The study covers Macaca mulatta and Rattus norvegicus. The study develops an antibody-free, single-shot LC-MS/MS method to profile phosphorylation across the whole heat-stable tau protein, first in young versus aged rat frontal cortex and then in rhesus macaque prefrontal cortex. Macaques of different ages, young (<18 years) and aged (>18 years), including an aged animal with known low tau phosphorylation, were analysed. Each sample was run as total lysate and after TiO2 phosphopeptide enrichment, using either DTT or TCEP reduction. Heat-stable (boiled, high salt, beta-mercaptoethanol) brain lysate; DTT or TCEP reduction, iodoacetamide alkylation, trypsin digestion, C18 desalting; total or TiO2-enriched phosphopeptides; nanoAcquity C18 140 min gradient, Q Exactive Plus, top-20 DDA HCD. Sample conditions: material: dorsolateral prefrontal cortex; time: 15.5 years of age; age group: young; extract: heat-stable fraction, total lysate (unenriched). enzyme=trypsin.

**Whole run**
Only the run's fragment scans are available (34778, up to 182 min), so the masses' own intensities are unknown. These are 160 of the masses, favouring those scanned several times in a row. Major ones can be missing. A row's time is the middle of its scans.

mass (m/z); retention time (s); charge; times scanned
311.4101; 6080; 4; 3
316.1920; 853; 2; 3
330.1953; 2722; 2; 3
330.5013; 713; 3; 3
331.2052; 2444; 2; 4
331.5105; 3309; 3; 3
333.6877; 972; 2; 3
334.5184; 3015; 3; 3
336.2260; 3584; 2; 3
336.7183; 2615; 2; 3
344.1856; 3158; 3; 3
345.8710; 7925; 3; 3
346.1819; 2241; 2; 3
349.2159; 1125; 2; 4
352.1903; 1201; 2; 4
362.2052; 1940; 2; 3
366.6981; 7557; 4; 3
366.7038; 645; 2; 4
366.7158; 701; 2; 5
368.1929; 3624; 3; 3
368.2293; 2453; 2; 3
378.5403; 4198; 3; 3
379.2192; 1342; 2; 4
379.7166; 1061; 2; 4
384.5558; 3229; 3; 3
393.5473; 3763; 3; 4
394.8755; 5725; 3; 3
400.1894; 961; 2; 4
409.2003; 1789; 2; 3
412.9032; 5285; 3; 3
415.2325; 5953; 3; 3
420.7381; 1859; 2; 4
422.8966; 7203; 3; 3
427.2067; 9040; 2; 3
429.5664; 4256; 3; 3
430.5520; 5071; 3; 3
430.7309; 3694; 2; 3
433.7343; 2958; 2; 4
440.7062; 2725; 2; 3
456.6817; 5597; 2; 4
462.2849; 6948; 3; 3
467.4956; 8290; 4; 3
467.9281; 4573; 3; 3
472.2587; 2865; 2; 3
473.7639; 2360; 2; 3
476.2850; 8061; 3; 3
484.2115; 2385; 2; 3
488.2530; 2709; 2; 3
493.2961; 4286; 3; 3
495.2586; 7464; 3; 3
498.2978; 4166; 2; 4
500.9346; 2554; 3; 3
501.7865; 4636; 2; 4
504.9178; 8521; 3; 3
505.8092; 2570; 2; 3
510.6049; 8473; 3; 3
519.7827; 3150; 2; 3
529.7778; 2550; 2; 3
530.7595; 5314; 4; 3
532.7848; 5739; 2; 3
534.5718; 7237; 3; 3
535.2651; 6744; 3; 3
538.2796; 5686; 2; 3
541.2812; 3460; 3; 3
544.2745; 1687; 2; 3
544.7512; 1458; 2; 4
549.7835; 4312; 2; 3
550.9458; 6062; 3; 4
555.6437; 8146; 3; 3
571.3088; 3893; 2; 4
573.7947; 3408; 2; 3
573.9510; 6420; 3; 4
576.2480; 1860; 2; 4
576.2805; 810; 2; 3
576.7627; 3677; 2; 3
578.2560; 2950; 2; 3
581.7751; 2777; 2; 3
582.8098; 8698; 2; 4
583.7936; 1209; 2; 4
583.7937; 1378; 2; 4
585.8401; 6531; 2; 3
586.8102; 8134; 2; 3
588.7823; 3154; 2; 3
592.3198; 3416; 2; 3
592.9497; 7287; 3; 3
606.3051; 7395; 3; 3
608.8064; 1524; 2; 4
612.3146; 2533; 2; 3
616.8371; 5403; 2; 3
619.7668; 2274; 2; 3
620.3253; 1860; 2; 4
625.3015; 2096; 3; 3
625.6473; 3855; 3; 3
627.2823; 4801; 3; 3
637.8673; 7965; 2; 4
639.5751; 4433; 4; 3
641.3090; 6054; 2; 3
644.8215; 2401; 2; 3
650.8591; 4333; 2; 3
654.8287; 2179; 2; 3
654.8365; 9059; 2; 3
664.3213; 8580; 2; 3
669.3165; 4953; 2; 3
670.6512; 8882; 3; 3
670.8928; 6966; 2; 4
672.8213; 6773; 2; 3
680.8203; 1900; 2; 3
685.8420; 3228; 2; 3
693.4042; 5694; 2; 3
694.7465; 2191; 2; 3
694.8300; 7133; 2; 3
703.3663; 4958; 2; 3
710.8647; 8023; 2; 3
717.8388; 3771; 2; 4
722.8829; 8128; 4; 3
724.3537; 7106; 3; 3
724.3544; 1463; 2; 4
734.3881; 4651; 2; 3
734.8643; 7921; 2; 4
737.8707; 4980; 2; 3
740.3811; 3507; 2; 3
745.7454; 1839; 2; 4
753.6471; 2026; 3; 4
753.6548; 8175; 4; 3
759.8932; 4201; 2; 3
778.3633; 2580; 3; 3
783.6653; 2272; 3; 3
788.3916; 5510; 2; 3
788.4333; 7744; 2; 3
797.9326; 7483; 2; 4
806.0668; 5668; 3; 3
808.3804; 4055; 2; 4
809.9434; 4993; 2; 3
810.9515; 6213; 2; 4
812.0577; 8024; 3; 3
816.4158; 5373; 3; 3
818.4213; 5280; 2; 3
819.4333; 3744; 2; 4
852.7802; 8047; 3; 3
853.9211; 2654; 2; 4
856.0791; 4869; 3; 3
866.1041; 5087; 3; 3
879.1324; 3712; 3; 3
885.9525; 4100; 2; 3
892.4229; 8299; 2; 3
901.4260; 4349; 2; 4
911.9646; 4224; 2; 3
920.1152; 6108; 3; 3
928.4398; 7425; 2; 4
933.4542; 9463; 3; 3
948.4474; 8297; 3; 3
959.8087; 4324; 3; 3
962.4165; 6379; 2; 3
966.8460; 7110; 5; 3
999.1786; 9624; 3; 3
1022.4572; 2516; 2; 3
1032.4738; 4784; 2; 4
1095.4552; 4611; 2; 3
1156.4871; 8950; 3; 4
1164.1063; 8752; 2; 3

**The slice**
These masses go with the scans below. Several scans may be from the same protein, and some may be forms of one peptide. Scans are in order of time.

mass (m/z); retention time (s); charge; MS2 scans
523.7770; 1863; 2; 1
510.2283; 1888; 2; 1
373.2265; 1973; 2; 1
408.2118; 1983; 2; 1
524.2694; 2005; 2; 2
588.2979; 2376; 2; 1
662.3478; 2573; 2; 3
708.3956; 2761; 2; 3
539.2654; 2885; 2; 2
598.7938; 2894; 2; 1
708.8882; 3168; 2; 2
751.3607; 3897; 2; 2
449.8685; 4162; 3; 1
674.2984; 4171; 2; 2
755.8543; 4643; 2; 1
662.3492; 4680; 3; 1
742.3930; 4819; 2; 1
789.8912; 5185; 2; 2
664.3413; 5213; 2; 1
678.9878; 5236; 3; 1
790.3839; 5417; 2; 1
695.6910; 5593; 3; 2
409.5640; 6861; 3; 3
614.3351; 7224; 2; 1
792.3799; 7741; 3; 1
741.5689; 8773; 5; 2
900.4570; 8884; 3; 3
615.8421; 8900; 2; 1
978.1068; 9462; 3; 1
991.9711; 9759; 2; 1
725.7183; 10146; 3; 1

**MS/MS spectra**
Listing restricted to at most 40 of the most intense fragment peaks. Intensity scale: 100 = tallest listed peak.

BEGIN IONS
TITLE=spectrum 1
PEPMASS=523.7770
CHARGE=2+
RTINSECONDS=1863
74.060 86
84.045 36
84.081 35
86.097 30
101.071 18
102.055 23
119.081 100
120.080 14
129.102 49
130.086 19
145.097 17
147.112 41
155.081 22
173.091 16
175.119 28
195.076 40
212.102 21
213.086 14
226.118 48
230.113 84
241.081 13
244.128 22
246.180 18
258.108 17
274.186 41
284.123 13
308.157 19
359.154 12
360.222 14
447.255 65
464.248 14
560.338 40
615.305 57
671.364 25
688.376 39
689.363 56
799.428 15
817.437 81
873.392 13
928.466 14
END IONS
Proposed peptides:
#1 TQEQISNVK (99%)
Protein: LIM and SH3 domain protein 1 (NEBL, A0A1D5RAK7)
What each peak is: 147.11 [y1], 246.18 [y2], 360.22 [y3], 447.26 [y4], 560.34 [y5], 817.44 [y7], 230.11 [b2], 359.15 [b3], 129.10 [y1-18], 130.09 [y1-17], 671.36 [y6-17], 799.43 [y7-18], 928.47 [y8-17], 464.25 [y8-18^2], 212.10 [b2-18], 213.09 [b2-17], 74.06 [a1], 258.11 [int. QE], 84.05 [E-18 immonium], 84.08 [K-17 immonium], 86.10 [L/I immonium], 101.07 [Q immonium], 102.06 [E immonium]

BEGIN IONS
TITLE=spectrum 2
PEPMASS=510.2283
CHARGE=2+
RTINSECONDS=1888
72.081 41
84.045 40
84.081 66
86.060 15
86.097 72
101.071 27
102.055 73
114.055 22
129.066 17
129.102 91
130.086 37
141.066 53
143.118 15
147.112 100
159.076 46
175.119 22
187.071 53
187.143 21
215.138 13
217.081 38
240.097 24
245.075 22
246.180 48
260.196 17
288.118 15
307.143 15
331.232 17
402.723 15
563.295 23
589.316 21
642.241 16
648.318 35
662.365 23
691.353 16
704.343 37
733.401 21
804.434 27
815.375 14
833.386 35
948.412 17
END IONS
Proposed peptides:
#1 ADEDEEALK (99%)
Protein: Charged multivesicular body protein 4A (A0A5F8A6J7)
What each peak is: 147.11 [y1], 260.20 [y2], 331.23 [y3], 589.32 [y5], 704.34 [y6], 833.39 [y7], 948.41 [y8], 187.07 [b2], 129.10 [y1-18], 130.09 [y1-17], 815.38 [y7-18], 159.08 [a2], 288.12 [a3], 84.05 [E-18 immonium], 84.08 [K-17 immonium], 86.10 [L/I immonium], 102.06 [E immonium]
Likely also present: TDAAVEMKR/2 at m/z 510.76, with 175.12 [y1], 217.08 [b2], 563.30 [y4], 662.37 [y5], 733.40 [y6], 804.43 [y7]

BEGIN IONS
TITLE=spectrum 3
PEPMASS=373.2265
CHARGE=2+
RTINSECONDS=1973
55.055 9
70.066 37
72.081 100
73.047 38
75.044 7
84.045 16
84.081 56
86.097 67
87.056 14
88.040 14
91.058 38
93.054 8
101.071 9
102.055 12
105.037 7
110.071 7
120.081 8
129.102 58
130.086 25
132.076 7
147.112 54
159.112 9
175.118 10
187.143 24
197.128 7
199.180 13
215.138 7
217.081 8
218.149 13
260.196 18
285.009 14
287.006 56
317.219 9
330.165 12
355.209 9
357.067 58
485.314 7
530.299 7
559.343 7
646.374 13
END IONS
Proposed peptides:
#1 VSEIVAK (85%)
#2 another sequence or form (15%)
Protein: Heat shock 70 kDa protein 4L (EGK_16083, G7MRY7)
What each peak is: 147.11 [y1], 218.15 [y2], 317.22 [y3], 559.34 [y5], 646.37 [y6], 129.10 [y1-18], 130.09 [y1-17], 159.11 [a2], 330.17 [int. SEI], 72.08 [V immonium], 84.05 [E-18 immonium], 84.08 [K-17 immonium], 86.10 [L/I immonium], 102.06 [E immonium]

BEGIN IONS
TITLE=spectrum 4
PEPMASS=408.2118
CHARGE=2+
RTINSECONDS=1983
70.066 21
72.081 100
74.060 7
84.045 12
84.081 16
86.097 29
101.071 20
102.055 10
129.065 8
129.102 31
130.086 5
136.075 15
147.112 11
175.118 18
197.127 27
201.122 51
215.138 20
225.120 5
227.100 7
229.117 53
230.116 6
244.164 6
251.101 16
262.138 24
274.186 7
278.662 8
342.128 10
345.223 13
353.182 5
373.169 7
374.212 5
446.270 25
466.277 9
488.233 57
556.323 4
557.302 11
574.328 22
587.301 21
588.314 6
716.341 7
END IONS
Proposed peptides:
#1 VEVPEDK (99%)
Protein: Heat shock 70 kDa protein 4L (EGK_16083, G7MRY7)
What each peak is: 147.11 [y1], 262.14 [y2], 488.23 [y4], 587.30 [y5], 716.34 [y6], 229.12 [b2], 129.10 [y1-18], 130.09 [y1-17], 373.17 [y3-18], 201.12 [a2], 197.13 [int. VP], 227.10 [int. PE], 342.13 [int. PED], 70.07 [P immonium], 72.08 [V immonium], 84.05 [E-18 immonium], 84.08 [K-17 immonium], 102.06 [E immonium]

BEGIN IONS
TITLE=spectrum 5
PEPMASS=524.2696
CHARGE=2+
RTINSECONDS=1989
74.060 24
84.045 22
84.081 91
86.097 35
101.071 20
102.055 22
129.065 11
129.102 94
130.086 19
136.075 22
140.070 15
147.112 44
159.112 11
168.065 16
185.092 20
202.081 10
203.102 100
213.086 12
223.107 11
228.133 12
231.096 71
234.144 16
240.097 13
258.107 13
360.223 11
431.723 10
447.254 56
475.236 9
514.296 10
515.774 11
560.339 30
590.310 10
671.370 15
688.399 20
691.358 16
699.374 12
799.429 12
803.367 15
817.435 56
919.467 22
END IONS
Compared with scan 1, this peptide measures about 0.99 Da heavier. Recurring here: scan 1's y1, y3, y4, y5 and y7. Shifted by that mass: scan 1's b2 to 231.10.
Proposed peptides:
#1 TQ(+0.98)EQISNVK (99%)
Protein: LIM and SH3 domain protein 1 (NEBL, A0A1D5RAK7)
What each peak is: 147.11 [y1], 360.22 [y3], 447.25 [y4], 560.34 [y5], 688.40 [y6], 817.44 [y7], 231.10 [b2], 129.10 [y1-18], 130.09 [y1-17], 671.37 [y6-17], 799.43 [y7-18], 213.09 [b2-18], 74.06 [a1], 203.10 [a2], 202.08 [int. SN], 240.10 [int. EQ-18], 258.11 [int. EQ], 84.05 [E-18 immonium], 84.08 [K-17 immonium], 86.10 [L/I immonium], 101.07 [Q immonium], 102.06 [E immonium]

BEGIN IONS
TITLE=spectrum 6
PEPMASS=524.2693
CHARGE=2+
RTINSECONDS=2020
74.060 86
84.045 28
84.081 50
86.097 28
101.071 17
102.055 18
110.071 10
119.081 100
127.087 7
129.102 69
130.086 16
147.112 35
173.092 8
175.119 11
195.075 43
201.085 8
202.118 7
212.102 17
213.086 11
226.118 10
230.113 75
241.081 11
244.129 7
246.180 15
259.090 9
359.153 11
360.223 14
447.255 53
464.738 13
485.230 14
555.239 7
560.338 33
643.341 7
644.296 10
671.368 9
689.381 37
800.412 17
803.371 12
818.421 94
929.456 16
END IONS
The same precursor as scan 5. A modification may sit on another residue here, which would move the fragments between the two sites. The peaks in common include scan 5's y1, y3, y4 and y5.
Proposed peptides:
#1 TQEQ(+0.98)ISNVK (99%)
Protein: LIM and SH3 domain protein 1 (NEBL, A0A1D5RAK7)
What each peak is: 147.11 [y1], 246.18 [y2], 360.22 [y3], 447.26 [y4], 560.34 [y5], 689.38 [y6], 818.42 [y7], 230.11 [b2], 359.15 [b3], 129.10 [y1-18], 130.09 [y1-17], 671.37 [y6-18], 800.41 [y7-18], 929.46 [y8-17], 464.74 [y8-18^2], 212.10 [b2-18], 213.09 [b2-17], 74.06 [a1], 202.12 [a2], 241.08 [int. EQ(+0.98)-18], 259.09 [int. EQ(+0.98)], 84.05 [E-18 immonium], 84.08 [K-17 immonium], 86.10 [L/I immonium], 101.07 [Q immonium], 102.06 [E immonium]

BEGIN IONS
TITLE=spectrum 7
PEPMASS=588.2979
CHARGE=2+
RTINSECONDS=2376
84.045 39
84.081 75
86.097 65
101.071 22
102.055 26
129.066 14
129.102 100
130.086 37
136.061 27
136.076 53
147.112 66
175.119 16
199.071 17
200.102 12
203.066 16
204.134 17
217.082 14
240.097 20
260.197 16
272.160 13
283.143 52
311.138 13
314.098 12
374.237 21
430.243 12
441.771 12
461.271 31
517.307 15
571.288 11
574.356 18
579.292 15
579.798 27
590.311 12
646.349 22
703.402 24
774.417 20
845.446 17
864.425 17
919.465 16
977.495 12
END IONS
Proposed peptides:
#1 QQSELQ(+0.98)SQVK (99%)
Protein: LIM and SH3 domain protein 1 (NEBL, A0A1D5RAK7)
What each peak is: 147.11 [y1], 374.24 [y3], 461.27 [y4], 590.31 [y5], 703.40 [y6], 919.47 [y8], 129.10 [y1-18], 130.09 [y1-17], 240.10 [b2-17], 101.07 [a1], 579.29 [precursor-18^2], 84.05 [E-18 immonium], 84.08 [K-17 immonium], 86.10 [L/I immonium], 102.06 [E immonium]

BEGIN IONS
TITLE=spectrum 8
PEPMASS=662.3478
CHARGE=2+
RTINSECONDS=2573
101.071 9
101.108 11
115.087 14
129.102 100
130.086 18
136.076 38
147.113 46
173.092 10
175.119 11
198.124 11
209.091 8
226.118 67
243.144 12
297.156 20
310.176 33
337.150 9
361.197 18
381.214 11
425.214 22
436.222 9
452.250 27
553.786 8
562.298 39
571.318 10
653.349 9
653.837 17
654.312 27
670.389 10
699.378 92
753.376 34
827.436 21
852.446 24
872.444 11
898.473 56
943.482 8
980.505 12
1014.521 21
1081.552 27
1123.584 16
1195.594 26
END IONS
Proposed peptides:
#1 KNTQVVSDAAYK (99%)
Protein: LIM and SH3 domain protein 1 (NEBL, A0A1D5RAK7)
What each peak is: 147.11 [y1], 310.18 [y2], 381.21 [y3], 452.25 [y4], 654.31 [y6], 753.38 [y7], 852.45 [y8], 980.51 [y9], 1081.55 [y10], 1195.59 [y11], 243.14 [b2], 571.32 [b5], 670.39 [b6], 872.44 [b8], 943.48 [b9], 1014.52 [b10], 129.10 [y1-18], 130.09 [y1-17], 226.12 [b2-17], 101.11 [a1], 653.35 [precursor-18^2], 653.84 [precursor-17^2], 101.07 [Q immonium], 136.08 [Y immonium]

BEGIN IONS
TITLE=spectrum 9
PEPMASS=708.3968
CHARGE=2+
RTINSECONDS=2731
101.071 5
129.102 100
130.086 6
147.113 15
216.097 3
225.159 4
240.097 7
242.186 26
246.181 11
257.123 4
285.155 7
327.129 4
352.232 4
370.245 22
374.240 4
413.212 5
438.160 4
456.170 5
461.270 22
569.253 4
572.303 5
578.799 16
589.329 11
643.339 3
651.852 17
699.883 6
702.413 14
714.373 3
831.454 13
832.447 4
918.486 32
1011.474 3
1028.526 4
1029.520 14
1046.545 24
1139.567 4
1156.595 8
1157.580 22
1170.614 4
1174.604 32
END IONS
Compared with scan 7, the neutral mass is about 240.20 Da heavier. Recurring here: scan 7's y1, y3 and y4.
Proposed peptides:
#1 LKQQSELQSQVK (99%)
Protein: LIM and SH3 domain protein 1 (NEBL, A0A1D5RAK7)
What each peak is: 147.11 [y1], 246.18 [y2], 374.24 [y3], 461.27 [y4], 589.33 [y5], 702.41 [y6], 831.45 [y7], 918.49 [y8], 1046.55 [y9], 1174.60 [y10], 651.85 [y11^2], 242.19 [b2], 370.25 [b3], 714.37 [b6], 1170.61 [b10], 129.10 [y1-18], 130.09 [y1-17], 572.30 [y5-17], 1028.53 [y9-18], 1029.52 [y9-17], 1156.60 [y10-18], 1157.58 [y10-17], 578.80 [y10-18^2], 643.34 [y11-17^2], 225.16 [b2-17], 352.23 [b3-18], 699.88 [precursor-17^2], 216.10 [int. QS], 257.12 [int. QQ], 101.07 [Q immonium]

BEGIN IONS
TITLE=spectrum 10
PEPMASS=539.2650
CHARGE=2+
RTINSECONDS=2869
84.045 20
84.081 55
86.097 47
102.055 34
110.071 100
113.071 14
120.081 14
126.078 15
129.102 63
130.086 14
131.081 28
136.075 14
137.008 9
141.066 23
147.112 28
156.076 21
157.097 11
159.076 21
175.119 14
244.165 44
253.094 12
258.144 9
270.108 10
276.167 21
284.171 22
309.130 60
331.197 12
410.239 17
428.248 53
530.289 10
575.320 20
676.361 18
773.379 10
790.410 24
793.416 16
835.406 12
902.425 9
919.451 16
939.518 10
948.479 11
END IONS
Proposed peptides:
#1 GTENTFPSPK (99%)
Protein: Nuclear distribution protein nudE-like 1 (NDEL1, A0A5F8A9T7)
What each peak is: 147.11 [y1], 244.17 [y2], 331.20 [y3], 428.25 [y4], 575.32 [y5], 676.36 [y6], 790.41 [y7], 919.45 [y8], 159.08 [b2], 129.10 [y1-18], 130.09 [y1-17], 410.24 [y4-18], 773.38 [y7-17], 902.43 [y8-17], 141.07 [b2-18], 270.11 [b3-18], 131.08 [a2], 84.05 [E-18 immonium], 84.08 [K-17 immonium], 102.06 [E immonium], 120.08 [F immonium]

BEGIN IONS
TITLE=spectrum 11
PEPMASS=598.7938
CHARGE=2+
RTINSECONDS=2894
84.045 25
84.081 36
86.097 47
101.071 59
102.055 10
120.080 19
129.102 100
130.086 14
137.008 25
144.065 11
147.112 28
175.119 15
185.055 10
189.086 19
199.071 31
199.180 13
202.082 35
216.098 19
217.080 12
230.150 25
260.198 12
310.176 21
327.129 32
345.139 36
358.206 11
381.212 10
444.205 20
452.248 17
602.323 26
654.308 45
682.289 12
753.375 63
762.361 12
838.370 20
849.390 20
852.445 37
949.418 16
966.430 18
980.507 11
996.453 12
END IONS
Compared with scan 8, the neutral mass is about 127.11 Da lighter. Recurring here: scan 8's y1, y2, y3, y4, y6, y7, y8 and y9. Shifted by that mass: that scan's b5 to 444.21 (b4 here).
Proposed peptides:
#1 N(+0.98)TQVVSDAAYK (98%)
Protein: LIM and SH3 domain protein 1 (NEBL, A0A1D5RAK7)
What each peak is: 147.11 [y1], 310.18 [y2], 381.21 [y3], 452.25 [y4], 654.31 [y6], 753.38 [y7], 852.45 [y8], 980.51 [y9], 217.08 [b2], 345.14 [b3], 444.21 [b4], 129.10 [y1-18], 130.09 [y1-17], 199.07 [b2-18], 327.13 [b3-18], 189.09 [a2], 84.05 [Q-17 immonium], 84.08 [K-17 immonium], 101.07 [Q immonium]

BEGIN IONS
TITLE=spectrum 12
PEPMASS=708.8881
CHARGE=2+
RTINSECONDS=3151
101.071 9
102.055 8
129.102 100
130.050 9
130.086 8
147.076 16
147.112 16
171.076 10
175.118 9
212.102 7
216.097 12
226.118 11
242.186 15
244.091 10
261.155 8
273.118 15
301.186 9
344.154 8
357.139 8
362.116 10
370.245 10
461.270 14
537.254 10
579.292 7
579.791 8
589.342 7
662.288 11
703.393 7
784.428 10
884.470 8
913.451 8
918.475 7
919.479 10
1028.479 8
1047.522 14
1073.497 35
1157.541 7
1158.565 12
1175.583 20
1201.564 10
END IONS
Against scan 9, this peptide measures about 0.98 Da heavier. The peaks in common include that scan's b2, b3, y1 and y4. Shifted by that mass: that scan's y6 to 703.39, y8 to 919.48, y9 to 1047.52, y10 to 1175.58.
Proposed peptides:
#1 LKQQSELQ(+0.98)SQVK (90%)
#2 LKQQ(+0.98)SELQSQVK (5%)
Protein: LIM and SH3 domain protein 1 (NEBL, A0A1D5RAK7)
What each peak is (top candidate): 147.11 [y1], 461.27 [y4], 703.39 [y6], 919.48 [y8], 1047.52 [y9], 1175.58 [y10], 242.19 [b2], 370.25 [b3], 129.10 [y1-18], 130.09 [y1-17], 1158.57 [y10-17], 579.29 [y10-18^2], 579.79 [y10-17^2], 344.15 [int. QQS], 101.07 [Q immonium], 102.06 [E immonium]

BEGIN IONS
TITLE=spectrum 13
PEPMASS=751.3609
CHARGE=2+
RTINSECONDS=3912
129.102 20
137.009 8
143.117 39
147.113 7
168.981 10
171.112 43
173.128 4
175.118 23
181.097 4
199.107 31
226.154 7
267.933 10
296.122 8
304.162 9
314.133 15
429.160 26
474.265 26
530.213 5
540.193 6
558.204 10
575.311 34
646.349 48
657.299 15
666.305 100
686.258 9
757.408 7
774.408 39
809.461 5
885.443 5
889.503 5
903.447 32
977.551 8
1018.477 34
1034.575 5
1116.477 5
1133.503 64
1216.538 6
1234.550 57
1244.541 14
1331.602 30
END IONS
Proposed peptides:
#1 GIPTDDEQATGLER (99%)
Protein: Cytochrome c oxidase subunit 5B, mitochondrial (LOC707227, A0A5F8A157)
What each peak is: 175.12 [y1], 304.16 [y2], 474.27 [y4], 575.31 [y5], 646.35 [y6], 774.41 [y7], 903.45 [y8], 1018.48 [y9], 1133.50 [y10], 1234.55 [y11], 1331.60 [y12], 666.31 [y12^2], 171.11 [b2], 885.44 [y8-18], 1116.48 [y10-17], 1216.54 [y11-18], 657.30 [y12-18^2], 143.12 [a2], 181.10 [int. PT-18], 199.11 [int. PT], 296.12 [int. PTD-18], 314.13 [int. PTD], 429.16 [int. PTDD], 558.20 [int. PTDDE], 686.26 [int. PTDDEQ]

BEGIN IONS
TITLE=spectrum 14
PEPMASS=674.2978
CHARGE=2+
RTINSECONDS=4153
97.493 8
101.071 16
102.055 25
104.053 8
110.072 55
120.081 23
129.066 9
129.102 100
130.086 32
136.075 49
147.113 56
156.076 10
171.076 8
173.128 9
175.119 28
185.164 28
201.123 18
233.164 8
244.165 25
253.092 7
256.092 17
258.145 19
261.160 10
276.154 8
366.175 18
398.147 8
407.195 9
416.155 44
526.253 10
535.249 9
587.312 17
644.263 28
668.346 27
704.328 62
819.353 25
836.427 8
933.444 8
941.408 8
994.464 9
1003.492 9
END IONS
Proposed peptides:
#1 YDHLDPAEMEK (99%)
Protein: Heat shock 70 kDa protein 4L (EGK_16083, G7MRY7)
What each peak is: 147.11 [y1], 276.15 [y2], 407.20 [y3], 704.33 [y6], 819.35 [y7], 535.25 [y9^2], 416.16 [b3], 644.26 [b5], 941.41 [b8], 129.10 [y1-18], 130.09 [y1-17], 258.15 [y2-18], 526.25 [y9-18^2], 398.15 [b3-18], 253.09 [int. DH], 366.18 [int. DHL], 102.06 [E immonium], 104.05 [M immonium], 110.07 [H immonium], 136.08 [Y immonium]

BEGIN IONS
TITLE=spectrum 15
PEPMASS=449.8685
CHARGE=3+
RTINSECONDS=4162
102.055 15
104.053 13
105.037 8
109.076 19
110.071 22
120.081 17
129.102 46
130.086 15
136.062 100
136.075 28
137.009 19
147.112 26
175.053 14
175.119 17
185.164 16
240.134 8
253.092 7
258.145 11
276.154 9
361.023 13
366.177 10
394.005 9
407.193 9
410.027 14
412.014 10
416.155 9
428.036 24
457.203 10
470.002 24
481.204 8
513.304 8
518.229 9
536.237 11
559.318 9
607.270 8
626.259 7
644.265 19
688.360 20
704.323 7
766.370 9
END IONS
The same neutral mass as scan 14, in a different charge state and at about the same time. Shared peaks include scan 14's b3, b5, y1, y2, y3 and y6.
Proposed peptides:
#1 YDHLDPAEMEK (99%)
Protein: Heat shock 70 kDa protein 4L (EGK_16083, G7MRY7)
What each peak is: 147.11 [y1], 276.15 [y2], 407.19 [y3], 536.24 [y4], 607.27 [y5], 704.32 [y6], 416.16 [b3], 644.27 [b5], 129.10 [y1-18], 130.09 [y1-17], 258.15 [y2-18], 518.23 [y4-18], 626.26 [b5-18], 366.18 [int. DHL], 481.20 [int. DHLD], 102.06 [E immonium], 104.05 [M immonium], 110.07 [H immonium], 136.08 [Y immonium]

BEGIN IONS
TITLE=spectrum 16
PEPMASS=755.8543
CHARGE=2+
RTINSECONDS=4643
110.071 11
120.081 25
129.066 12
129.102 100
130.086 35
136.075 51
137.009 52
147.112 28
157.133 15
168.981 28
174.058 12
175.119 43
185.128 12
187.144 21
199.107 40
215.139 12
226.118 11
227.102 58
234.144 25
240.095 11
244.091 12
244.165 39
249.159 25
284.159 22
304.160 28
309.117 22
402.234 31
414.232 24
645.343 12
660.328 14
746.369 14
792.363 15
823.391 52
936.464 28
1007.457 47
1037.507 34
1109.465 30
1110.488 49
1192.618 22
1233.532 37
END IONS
Proposed peptides:
#1 DTEQTLYQVQ(+0.98)ER (55%)
#2 DTEQTLYQ(+0.98)VQER (40%)
Protein: Laminin subunit beta-2 (LAMB2, I0FRM8)
What each peak is (top candidate): 175.12 [y1], 304.16 [y2], 660.33 [y5], 823.39 [y6], 936.46 [y7], 136.08 [Y immonium]

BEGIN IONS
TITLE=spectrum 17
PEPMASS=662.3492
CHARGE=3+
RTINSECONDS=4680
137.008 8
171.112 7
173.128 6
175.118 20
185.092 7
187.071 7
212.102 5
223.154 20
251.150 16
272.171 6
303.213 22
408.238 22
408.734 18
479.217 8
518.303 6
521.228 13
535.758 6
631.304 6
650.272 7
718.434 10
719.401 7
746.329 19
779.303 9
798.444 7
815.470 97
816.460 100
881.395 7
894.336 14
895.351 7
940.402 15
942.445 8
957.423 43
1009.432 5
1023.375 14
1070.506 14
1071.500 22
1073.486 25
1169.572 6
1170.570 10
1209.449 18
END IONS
Proposed peptides:
#1 GASGTKEDPNLVPSITN(+0.98)KR (65%)
#2 GASGTKEDPNLVPSITNKR via the M+1 peak (10%)
#3 another sequence or form (25%)
Protein: Cytochrome c oxidase subunit 5B, mitochondrial (LOC707227, A0A5F8A157), if the peptide is right
What each peak is (top candidate): 175.12 [y1], 303.21 [y2], 719.40 [y6], 816.46 [y7], 408.73 [y7^2], 631.30 [b7], 746.33 [b8], 957.42 [b10], 479.22 [b10^2], 1070.51 [b11], 535.76 [b11^2], 1169.57 [b12], 798.44 [y7-18], 940.40 [b10-17], 185.09 [int. PS], 212.10 [int. PN]

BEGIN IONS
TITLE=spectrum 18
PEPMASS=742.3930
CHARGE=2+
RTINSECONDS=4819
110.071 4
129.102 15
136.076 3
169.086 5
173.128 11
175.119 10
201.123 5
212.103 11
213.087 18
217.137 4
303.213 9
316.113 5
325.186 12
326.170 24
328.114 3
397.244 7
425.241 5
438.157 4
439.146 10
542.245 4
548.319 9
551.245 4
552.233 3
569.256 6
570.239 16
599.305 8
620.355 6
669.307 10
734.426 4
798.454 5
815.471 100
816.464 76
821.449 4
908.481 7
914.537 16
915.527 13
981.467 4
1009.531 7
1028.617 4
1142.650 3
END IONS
Proposed peptides:
#1 EDPNLVPSITN(+0.98)KR (40%)
#2 another sequence or form (60%)
Protein: Cytochrome c oxidase subunit 5B, mitochondrial (LOC707227, A0A5F8A157), if the peptide is right
What each peak is: 175.12 [y1], 303.21 [y2], 816.46 [y7], 915.53 [y8], 1028.62 [y9], 1142.65 [y10], 620.36 [y11^2], 569.26 [b5], 798.45 [y7-18], 438.16 [b4-18], 439.15 [b4-17], 551.25 [b5-18], 552.23 [b5-17], 325.19 [int. PNL], 397.24 [int. LVPS]

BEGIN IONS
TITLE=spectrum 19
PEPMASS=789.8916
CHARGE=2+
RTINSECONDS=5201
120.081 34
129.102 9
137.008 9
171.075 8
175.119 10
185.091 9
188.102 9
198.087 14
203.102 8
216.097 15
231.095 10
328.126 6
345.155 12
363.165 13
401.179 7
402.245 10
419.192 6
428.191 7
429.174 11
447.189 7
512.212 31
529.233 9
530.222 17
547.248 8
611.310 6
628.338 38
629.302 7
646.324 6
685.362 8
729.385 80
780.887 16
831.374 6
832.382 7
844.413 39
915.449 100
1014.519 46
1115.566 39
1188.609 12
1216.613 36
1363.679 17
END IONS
Proposed peptides:
#1 QSFTTVADTPENLR (99%)
Protein: LIM and SH3 domain protein 1 (NEBL, A0A1D5RAK7)
What each peak is: 175.12 [y1], 402.25 [y3], 628.34 [y5], 729.39 [y6], 844.41 [y7], 915.45 [y8], 1014.52 [y9], 1115.57 [y10], 1216.61 [y11], 1363.68 [y12], 216.10 [b2], 363.17 [b3], 611.31 [y5-17], 198.09 [b2-18], 345.16 [b3-18], 447.19 [b4-17], 547.25 [b5-18], 646.32 [b6-18], 832.38 [b8-18], 188.10 [a2], 780.89 [precursor-18^2], 185.09 [int. TT-18], 203.10 [int. TT], 120.08 [F immonium]

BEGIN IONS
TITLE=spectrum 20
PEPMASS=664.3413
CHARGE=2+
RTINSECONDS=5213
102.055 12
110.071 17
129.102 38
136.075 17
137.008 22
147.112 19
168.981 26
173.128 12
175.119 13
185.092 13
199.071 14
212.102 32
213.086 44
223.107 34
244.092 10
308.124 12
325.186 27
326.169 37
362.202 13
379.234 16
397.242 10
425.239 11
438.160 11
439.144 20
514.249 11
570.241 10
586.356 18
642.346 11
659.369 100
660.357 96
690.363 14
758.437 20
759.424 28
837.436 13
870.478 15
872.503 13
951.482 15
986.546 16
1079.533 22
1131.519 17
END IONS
Proposed peptides: no confident match

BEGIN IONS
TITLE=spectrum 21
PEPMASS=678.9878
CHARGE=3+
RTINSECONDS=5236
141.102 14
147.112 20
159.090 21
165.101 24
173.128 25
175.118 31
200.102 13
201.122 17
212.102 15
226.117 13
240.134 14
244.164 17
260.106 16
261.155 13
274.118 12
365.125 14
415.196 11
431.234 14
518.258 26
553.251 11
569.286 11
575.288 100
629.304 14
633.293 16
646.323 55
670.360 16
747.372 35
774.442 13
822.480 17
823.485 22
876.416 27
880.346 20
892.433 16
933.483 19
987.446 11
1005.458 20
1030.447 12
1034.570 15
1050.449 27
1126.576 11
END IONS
Proposed peptides:
#1 WAGNSLAASTAEETAGSAQGR (90%)
Protein: Laminin subunit beta-2 (LAMB2, I0FRM8)
What each peak is: 175.12 [y1], 431.23 [y4], 575.29 [y6], 646.32 [y7], 747.37 [y8], 876.42 [y9], 1005.46 [y10], 629.30 [b6], 987.45 [y10-18], 173.13 [int. SL-28], 200.10 [int. AQ], 201.12 [int. SL], 159.09 [W immonium]

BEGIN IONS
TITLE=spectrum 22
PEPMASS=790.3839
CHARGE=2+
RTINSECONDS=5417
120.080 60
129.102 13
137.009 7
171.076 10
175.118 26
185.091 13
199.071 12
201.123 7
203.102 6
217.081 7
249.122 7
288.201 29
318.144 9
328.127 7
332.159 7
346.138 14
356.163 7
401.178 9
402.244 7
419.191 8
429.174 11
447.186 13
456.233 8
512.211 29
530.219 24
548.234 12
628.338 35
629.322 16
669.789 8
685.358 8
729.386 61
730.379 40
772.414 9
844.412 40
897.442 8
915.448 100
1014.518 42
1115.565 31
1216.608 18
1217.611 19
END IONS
Relative to scan 19, this peptide measures about 0.98 Da heavier. Shared peaks include scan 19's y3, y5, y6, y7, y8, y9, y10 and y11. Shifted by that mass: that scan's b2 to 217.08.
Proposed peptides:
#1 Q(+0.98)SFTTVADTPENLR (99%)
Protein: LIM and SH3 domain protein 1 (NEBL, A0A1D5RAK7)
What each peak is: 175.12 [y1], 288.20 [y2], 402.24 [y3], 628.34 [y5], 729.39 [y6], 844.41 [y7], 915.45 [y8], 1014.52 [y9], 1115.57 [y10], 1216.61 [y11], 217.08 [b2], 897.44 [y8-18], 199.07 [b2-18], 346.14 [b3-18], 447.19 [b4-18], 548.23 [b5-18], 185.09 [int. TT-18], 201.12 [int. TV], 203.10 [int. TT], 249.12 [int. FT], 120.08 [F immonium], 1217.61 [y11+i]

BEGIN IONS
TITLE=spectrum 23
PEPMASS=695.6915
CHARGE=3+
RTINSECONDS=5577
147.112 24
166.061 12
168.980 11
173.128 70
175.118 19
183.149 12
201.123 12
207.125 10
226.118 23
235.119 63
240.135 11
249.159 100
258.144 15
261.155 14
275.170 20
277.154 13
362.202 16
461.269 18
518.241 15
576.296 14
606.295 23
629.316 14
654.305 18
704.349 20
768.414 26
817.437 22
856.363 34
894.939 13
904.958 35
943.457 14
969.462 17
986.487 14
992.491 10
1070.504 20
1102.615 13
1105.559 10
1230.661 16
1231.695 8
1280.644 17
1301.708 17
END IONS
Proposed peptides:
#1 LYSGEPHAQATLLQDSVQK (99%)
Protein: NAC alpha domain containing (NACAD, A0A1D5RG26)
What each peak is: 147.11 [y1], 275.17 [y2], 461.27 [y4], 576.30 [y5], 704.35 [y6], 817.44 [y7], 1102.62 [y10], 1230.66 [y11], 1301.71 [y12], 768.41 [y14^2], 904.96 [y17^2], 986.49 [y18^2], 277.15 [b2], 258.14 [y2-17], 249.16 [a2], 207.13 [int. PH-28], 235.12 [int. PH], 606.30 [int. PHAQAT]

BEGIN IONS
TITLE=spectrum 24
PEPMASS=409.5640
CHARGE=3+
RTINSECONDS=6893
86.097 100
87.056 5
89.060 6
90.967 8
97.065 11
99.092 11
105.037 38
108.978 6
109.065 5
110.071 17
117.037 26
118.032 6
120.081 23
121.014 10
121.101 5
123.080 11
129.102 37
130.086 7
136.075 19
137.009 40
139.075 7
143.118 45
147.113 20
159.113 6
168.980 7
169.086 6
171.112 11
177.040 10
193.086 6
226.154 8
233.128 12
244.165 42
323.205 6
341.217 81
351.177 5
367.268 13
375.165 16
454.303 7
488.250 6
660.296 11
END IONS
Proposed peptides:
#1 GLDPYNILPPK (99%)
Protein: Cytochrome c oxidase subunit 5B, mitochondrial (LOC707227, A0A5F8A157)
What each peak is: 147.11 [y1], 244.17 [y2], 341.22 [y3], 454.30 [y4], 171.11 [b2], 660.30 [b6], 129.10 [y1-18], 130.09 [y1-17], 226.15 [y2-18], 323.21 [y3-18], 143.12 [a2], 375.17 [int. PYN], 488.25 [int. PYNI], 86.10 [L/I immonium], 87.06 [N immonium], 136.08 [Y immonium]

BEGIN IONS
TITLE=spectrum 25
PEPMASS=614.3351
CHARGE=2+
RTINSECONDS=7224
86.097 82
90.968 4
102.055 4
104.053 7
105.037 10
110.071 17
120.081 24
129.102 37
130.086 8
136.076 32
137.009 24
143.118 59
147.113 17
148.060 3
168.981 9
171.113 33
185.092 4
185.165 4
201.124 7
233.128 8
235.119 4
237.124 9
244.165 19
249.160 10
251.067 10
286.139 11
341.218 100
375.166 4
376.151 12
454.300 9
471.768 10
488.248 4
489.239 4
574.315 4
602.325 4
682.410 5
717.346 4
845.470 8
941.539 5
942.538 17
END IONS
Compared with scan 24, the neutral mass is about 0.99 Da heavier. Shared peaks include scan 24's b2, y1, y2, y3 and y4.
Proposed peptides:
#1 GLDPYN(+0.98)ILPPK (98%)
Protein: Cytochrome c oxidase subunit 5B, mitochondrial (LOC707227, A0A5F8A157)
What each peak is: 147.11 [y1], 244.17 [y2], 341.22 [y3], 454.30 [y4], 682.41 [y6], 845.47 [y7], 471.77 [y8^2], 171.11 [b2], 286.14 [b3], 129.10 [y1-18], 130.09 [y1-17], 143.12 [a2], 376.15 [int. DPY], 86.10 [L/I immonium], 136.08 [Y immonium]

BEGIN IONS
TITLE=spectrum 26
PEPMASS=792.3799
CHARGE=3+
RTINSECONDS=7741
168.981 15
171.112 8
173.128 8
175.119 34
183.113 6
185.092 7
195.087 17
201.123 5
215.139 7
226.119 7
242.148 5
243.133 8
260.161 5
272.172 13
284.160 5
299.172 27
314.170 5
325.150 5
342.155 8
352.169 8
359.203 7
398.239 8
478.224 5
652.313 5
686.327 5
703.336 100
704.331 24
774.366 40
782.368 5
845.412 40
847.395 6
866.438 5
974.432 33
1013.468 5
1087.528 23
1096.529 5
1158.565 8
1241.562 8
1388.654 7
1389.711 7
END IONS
Proposed peptides:
#1 GLQVQEGTMSWALEAAPQTSDR (90%)
Protein: NAC alpha domain containing (NACAD, A0A1D5RG26)
What each peak is: 175.12 [y1], 478.22 [y4], 703.34 [y6], 352.17 [y6^2], 774.37 [y7], 845.41 [y8], 1087.53 [y10], 1158.57 [y11], 171.11 [b2], 299.17 [b3], 398.24 [b4], 1013.47 [b10-18], 215.14 [int. LE-28], 226.12 [int. PQ], 242.15 [int. LQ], 243.13 [int. LE], 314.17 [int. ALE]

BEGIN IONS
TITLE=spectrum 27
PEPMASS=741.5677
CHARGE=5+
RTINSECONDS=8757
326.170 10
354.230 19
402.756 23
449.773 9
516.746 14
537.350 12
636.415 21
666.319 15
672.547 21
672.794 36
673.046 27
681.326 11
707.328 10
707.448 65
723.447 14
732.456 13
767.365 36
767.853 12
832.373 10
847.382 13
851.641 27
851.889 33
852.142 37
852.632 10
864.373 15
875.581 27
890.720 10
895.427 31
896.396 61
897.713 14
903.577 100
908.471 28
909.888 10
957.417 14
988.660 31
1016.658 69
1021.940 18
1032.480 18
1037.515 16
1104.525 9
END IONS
Proposed peptides:
#1 RPGIIVAPVLPGAYQ(+0.98)QSHSQGYGYMHQTSVSSMR (30%)
#2 RPGIIVAPVLPGAYQQ(+0.98)SHSQGYGYMHQTSVSSMR (30%)
#3 RPGIIVAPVLPGAYQQSHSQGYGYMHQTSVSSMR via the M+1 peak (25%)
#4 another sequence or form (15%)
Protein: LIM and SH3 domain protein 1 (NEBL, A0A1D5RAK7)
What each peak is (top candidate): 666.32 [y6], 767.37 [y7], 895.43 [y8], 1032.48 [y9], 516.75 [y9^2], 909.89 [y16^2], 1021.94 [y18^2], 864.37 [y23^3], 537.35 [b5], 636.42 [b6], 707.45 [b7], 354.23 [b7^2], 402.76 [b8^2], 903.58 [b9], 1016.66 [b10], 1104.53 [b31^3], 875.58 [a9], 988.66 [a10]

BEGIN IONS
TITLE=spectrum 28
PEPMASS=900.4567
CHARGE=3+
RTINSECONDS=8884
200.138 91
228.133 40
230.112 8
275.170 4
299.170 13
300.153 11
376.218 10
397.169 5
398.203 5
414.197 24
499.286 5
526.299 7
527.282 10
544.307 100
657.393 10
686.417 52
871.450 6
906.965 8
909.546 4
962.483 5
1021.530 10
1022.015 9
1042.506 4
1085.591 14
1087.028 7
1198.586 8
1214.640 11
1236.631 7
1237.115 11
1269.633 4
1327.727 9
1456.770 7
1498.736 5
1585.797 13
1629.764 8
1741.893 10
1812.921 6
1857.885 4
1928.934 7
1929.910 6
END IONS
Proposed peptides:
#1 NIADLMTQAGVEELEGENKIPATQK (99%)
Protein: Heat shock factor-binding protein 1 (HSBP1, F7GKB4)
What each peak is: 275.17 [y2], 376.22 [y3], 544.31 [y5], 657.39 [y6], 1085.59 [y10], 1214.64 [y11], 1327.73 [y12], 1456.77 [y13], 1585.80 [y14], 1741.89 [y16], 871.45 [y16^2], 1812.92 [y17], 906.97 [y17^2], 1021.53 [y19^2], 1087.03 [y20^2], 1236.63 [y23^2], 228.13 [b2], 299.17 [b3], 414.20 [b4], 527.28 [b5], 526.30 [y5-18], 962.48 [y18-17^2], 397.17 [b4-17], 200.14 [a2], 499.29 [a5], 230.11 [int. TQ], 300.15 [int. IAD], 398.20 [int. PATQ]

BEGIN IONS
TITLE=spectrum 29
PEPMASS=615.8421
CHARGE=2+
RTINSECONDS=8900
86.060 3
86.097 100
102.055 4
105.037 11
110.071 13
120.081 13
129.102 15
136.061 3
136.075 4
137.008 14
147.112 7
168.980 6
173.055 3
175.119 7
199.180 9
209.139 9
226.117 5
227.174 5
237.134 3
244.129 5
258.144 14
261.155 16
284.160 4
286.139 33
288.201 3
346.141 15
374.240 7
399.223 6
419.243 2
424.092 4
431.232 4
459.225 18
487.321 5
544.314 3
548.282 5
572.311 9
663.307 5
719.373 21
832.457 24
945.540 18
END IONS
Proposed peptides:
#1 DGIILCELINK (99%)
Protein: Calponin (EGK_00990, A0A8J8XMB6)
What each peak is: 147.11 [y1], 261.16 [y2], 374.24 [y3], 487.32 [y4], 719.37 [y6], 832.46 [y7], 945.54 [y8], 173.06 [b2], 286.14 [b3], 399.22 [b4], 129.10 [y1-18], 244.13 [y2-17], 258.14 [a3], 199.18 [int. II-28], 227.17 [int. II], 346.14 [int. LCE], 459.23 [int. ILCE], 86.10 [L/I immonium], 102.06 [E immonium]

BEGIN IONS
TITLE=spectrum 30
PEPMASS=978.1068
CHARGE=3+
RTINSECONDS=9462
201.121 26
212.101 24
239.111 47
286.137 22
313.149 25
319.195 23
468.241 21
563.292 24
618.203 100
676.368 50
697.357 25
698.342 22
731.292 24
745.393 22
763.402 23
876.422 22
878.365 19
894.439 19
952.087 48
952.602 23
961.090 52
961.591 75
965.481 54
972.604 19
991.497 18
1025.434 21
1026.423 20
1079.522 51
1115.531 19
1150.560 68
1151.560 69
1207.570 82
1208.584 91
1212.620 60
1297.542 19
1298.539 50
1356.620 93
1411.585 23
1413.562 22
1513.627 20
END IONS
Proposed peptides:
#1 HTGPGLLSMANSGPNTNGSQFFLT(+79.97)C(+57.02)DK via the M+1 peak (35%)
#2 HTGPGLLSMANSGPNTNGS(+79.97)QFFLTC(+57.02)DK via the M+1 peak (25%)
#3 HTGPGLLSMANS(+79.97)GPNTNGSQFFLTC(+57.02)DK via the M+1 peak (10%)
#4 HTGPGLLSMANSGPNT(+79.97)NGSQFFLTC(+57.02)DK via the M+1 peak (5%)
#5 another sequence or form (25%)
Protein: Peptidyl-prolyl cis-trans isomerase E (PPIE, F6X005), if the peptide is right
What each peak is (top candidate): 239.11 [b2], 563.29 [b6], 676.37 [b7], 763.40 [b8], 894.44 [b9], 965.48 [b10], 1079.52 [b11], 745.39 [b8-18], 876.42 [b9-18]

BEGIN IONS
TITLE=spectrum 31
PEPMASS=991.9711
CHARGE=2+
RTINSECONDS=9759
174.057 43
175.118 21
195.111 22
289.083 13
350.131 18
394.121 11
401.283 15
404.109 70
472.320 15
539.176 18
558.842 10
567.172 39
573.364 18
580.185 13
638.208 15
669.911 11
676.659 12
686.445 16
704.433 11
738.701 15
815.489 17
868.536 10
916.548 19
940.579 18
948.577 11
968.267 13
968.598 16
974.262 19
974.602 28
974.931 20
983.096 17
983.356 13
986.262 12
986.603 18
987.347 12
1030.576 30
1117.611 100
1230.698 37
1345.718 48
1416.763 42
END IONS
Proposed peptides:
#1 (+42.01)-MDDYADLSNTELTALLR (99%)
Protein: Emerin (EMD, F7GCL3)
What each peak is: 175.12 [y1], 401.28 [y3], 472.32 [y4], 573.36 [y5], 686.45 [y6], 815.49 [y7], 916.55 [y8], 1030.58 [y9], 1117.61 [y10], 1230.70 [y11], 1345.72 [y12], 1416.76 [y13], 174.06 [b1], 289.08 [b2], 404.11 [b3], 567.17 [b4], 638.21 [b5], 539.18 [a4], 350.13 [int. DYA], 394.12 [int. DDY]

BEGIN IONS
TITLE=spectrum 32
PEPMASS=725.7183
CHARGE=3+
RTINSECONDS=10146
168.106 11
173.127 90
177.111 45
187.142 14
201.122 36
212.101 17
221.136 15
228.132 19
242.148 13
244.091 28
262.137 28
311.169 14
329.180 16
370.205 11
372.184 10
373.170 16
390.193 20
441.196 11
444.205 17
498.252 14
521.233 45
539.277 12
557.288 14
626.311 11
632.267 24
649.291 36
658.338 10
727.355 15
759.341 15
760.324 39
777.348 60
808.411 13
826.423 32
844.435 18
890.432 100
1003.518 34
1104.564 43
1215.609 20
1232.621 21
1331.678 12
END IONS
Proposed peptides:
#1 TVQDLTSVVQTLLQQMQDK (99%)
Protein: Heat shock factor-binding protein 1 (HSBP1, F7GKB4)
What each peak is: 262.14 [y2], 390.19 [y3], 521.23 [y4], 649.29 [y5], 777.35 [y6], 890.43 [y7], 1003.52 [y8], 1104.56 [y9], 1232.62 [y10], 1331.68 [y11], 201.12 [b2], 329.18 [b3], 444.21 [b4], 557.29 [b5], 658.34 [b6], 844.44 [b8], 372.18 [y3-18], 373.17 [y3-17], 632.27 [y5-17], 759.34 [y6-18], 760.32 [y6-17], 311.17 [b3-18], 539.28 [b5-18], 727.36 [b7-18], 826.42 [b8-18], 173.13 [a2], 228.13 [int. VQ], 242.15 [int. LQ], 244.09 [int. QD], 370.21 [int. LQQ]

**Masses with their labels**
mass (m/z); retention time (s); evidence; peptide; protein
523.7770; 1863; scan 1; TQEQISNVK; NEBL
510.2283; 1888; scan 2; ADEDEEALK; Charged multivesicular body protein 4A (A0A5F8A6J7)
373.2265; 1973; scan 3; VSEIVAK; Heat shock 70 kDa protein 4L (G7MRY7)
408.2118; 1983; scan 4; VEVPEDK; Heat shock 70 kDa protein 4L (G7MRY7)
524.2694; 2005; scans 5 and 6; TQEQ(+0.98)ISNVK; NEBL
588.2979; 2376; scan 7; QQSELQ(+0.98)SQVK; NEBL
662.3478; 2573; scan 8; KNTQVVSDAAYK; NEBL
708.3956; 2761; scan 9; LKQQSELQSQVK; NEBL
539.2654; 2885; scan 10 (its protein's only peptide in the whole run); GTENTFPSPK; NDEL1 (rests on one peptide)
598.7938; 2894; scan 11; N(+0.98)TQVVSDAAYK; NEBL
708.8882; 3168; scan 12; LKQQSELQ(+0.98)SQVK (site uncertain); NEBL
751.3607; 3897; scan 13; GIPTDDEQATGLER; Cytochrome c oxidase subunit 5B, mitochondrial (A0A5F8A157)
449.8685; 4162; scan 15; YDHLDPAEMEK; Heat shock 70 kDa protein 4L (G7MRY7)
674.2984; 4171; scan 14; YDHLDPAEMEK; Heat shock 70 kDa protein 4L (G7MRY7)
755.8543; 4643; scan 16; DTEQTLYQVQ(+0.98)ER (site uncertain); LAMB2
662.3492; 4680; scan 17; GASGTKEDPNLVPSITN(+0.98)KR (uncertain); Cytochrome c oxidase subunit 5B, mitochondrial (A0A5F8A157), if the peptide is right
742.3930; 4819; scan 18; EDPNLVPSITN(+0.98)KR (only a guess); Cytochrome c oxidase subunit 5B, mitochondrial (A0A5F8A157), if the peptide is right
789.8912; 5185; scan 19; QSFTTVADTPENLR; NEBL
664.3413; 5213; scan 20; unassigned; -
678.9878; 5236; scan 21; WAGNSLAASTAEETAGSAQGR; LAMB2
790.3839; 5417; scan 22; Q(+0.98)SFTTVADTPENLR; NEBL
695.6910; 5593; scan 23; LYSGEPHAQATLLQDSVQK; NACAD
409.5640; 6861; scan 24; GLDPYNILPPK; Cytochrome c oxidase subunit 5B, mitochondrial (A0A5F8A157)
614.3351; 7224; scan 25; GLDPYN(+0.98)ILPPK; Cytochrome c oxidase subunit 5B, mitochondrial (A0A5F8A157)
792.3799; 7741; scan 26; GLQVQEGTMSWALEAAPQTSDR; NACAD
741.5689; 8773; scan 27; RPGIIVAPVLPGAYQ(+0.98)QSHSQGYGYMHQTSVSSMR (modification uncertain); NEBL
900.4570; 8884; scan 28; NIADLMTQAGVEELEGENKIPATQK; HSBP1
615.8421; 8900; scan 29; DGIILCELINK; Calponin (A0A8J8XMB6)
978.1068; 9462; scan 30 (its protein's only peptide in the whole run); HTGPGLLSMANSGPNTNGSQFFLT(+79.97)C(+57.02)DK via the M+1 peak (only a guess); PPIE, if the peptide is right (rests on one peptide)
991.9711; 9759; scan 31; (+42.01)-MDDYADLSNTELTALLR; EMD
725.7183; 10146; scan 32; TVQDLTSVVQTLLQQMQDK; HSBP1

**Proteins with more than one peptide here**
- Scans 1, 5, 6, 7, 8, 9, 11, 12, 19, 22 and 27: 7 peptides of LIM and SH3 domain protein 1 (NEBL, A0A1D5RAK7). These scans cover residues 60-85, 113-121, 148-159 and 171-204 of its 303 residues.
- Scans 3, 4, 14 and 15: 3 peptides of Heat shock 70 kDa protein 4L (EGK_16083, G7MRY7). These scans cover residues 726-736, 768-774 and 793-799 of its 839 residues.
- Scans 13, 24 and 25: 2 peptides of Cytochrome c oxidase subunit 5B, mitochondrial (LOC707227, A0A5F8A157). These scans cover residues 89-102 and 111-121 of its 182 residues. Scans 17 and 18 may belong here too.
- Scans 16 and 21: 2 peptides of Laminin subunit beta-2 (LAMB2, I0FRM8). These scans cover residues 1634-1645 and 1674-1694 of its 1798 residues.
- Scans 23 and 26: 2 peptides of NAC alpha domain containing (NACAD, A0A1D5RG26). These scans cover residues 403-421 and 432-453 of its 1623 residues.
- Scans 28 and 32: 2 peptides of Heat shock factor-binding protein 1 (HSBP1, F7GKB4). These scans cover residues 8-26 and 51-75 of its 76 residues.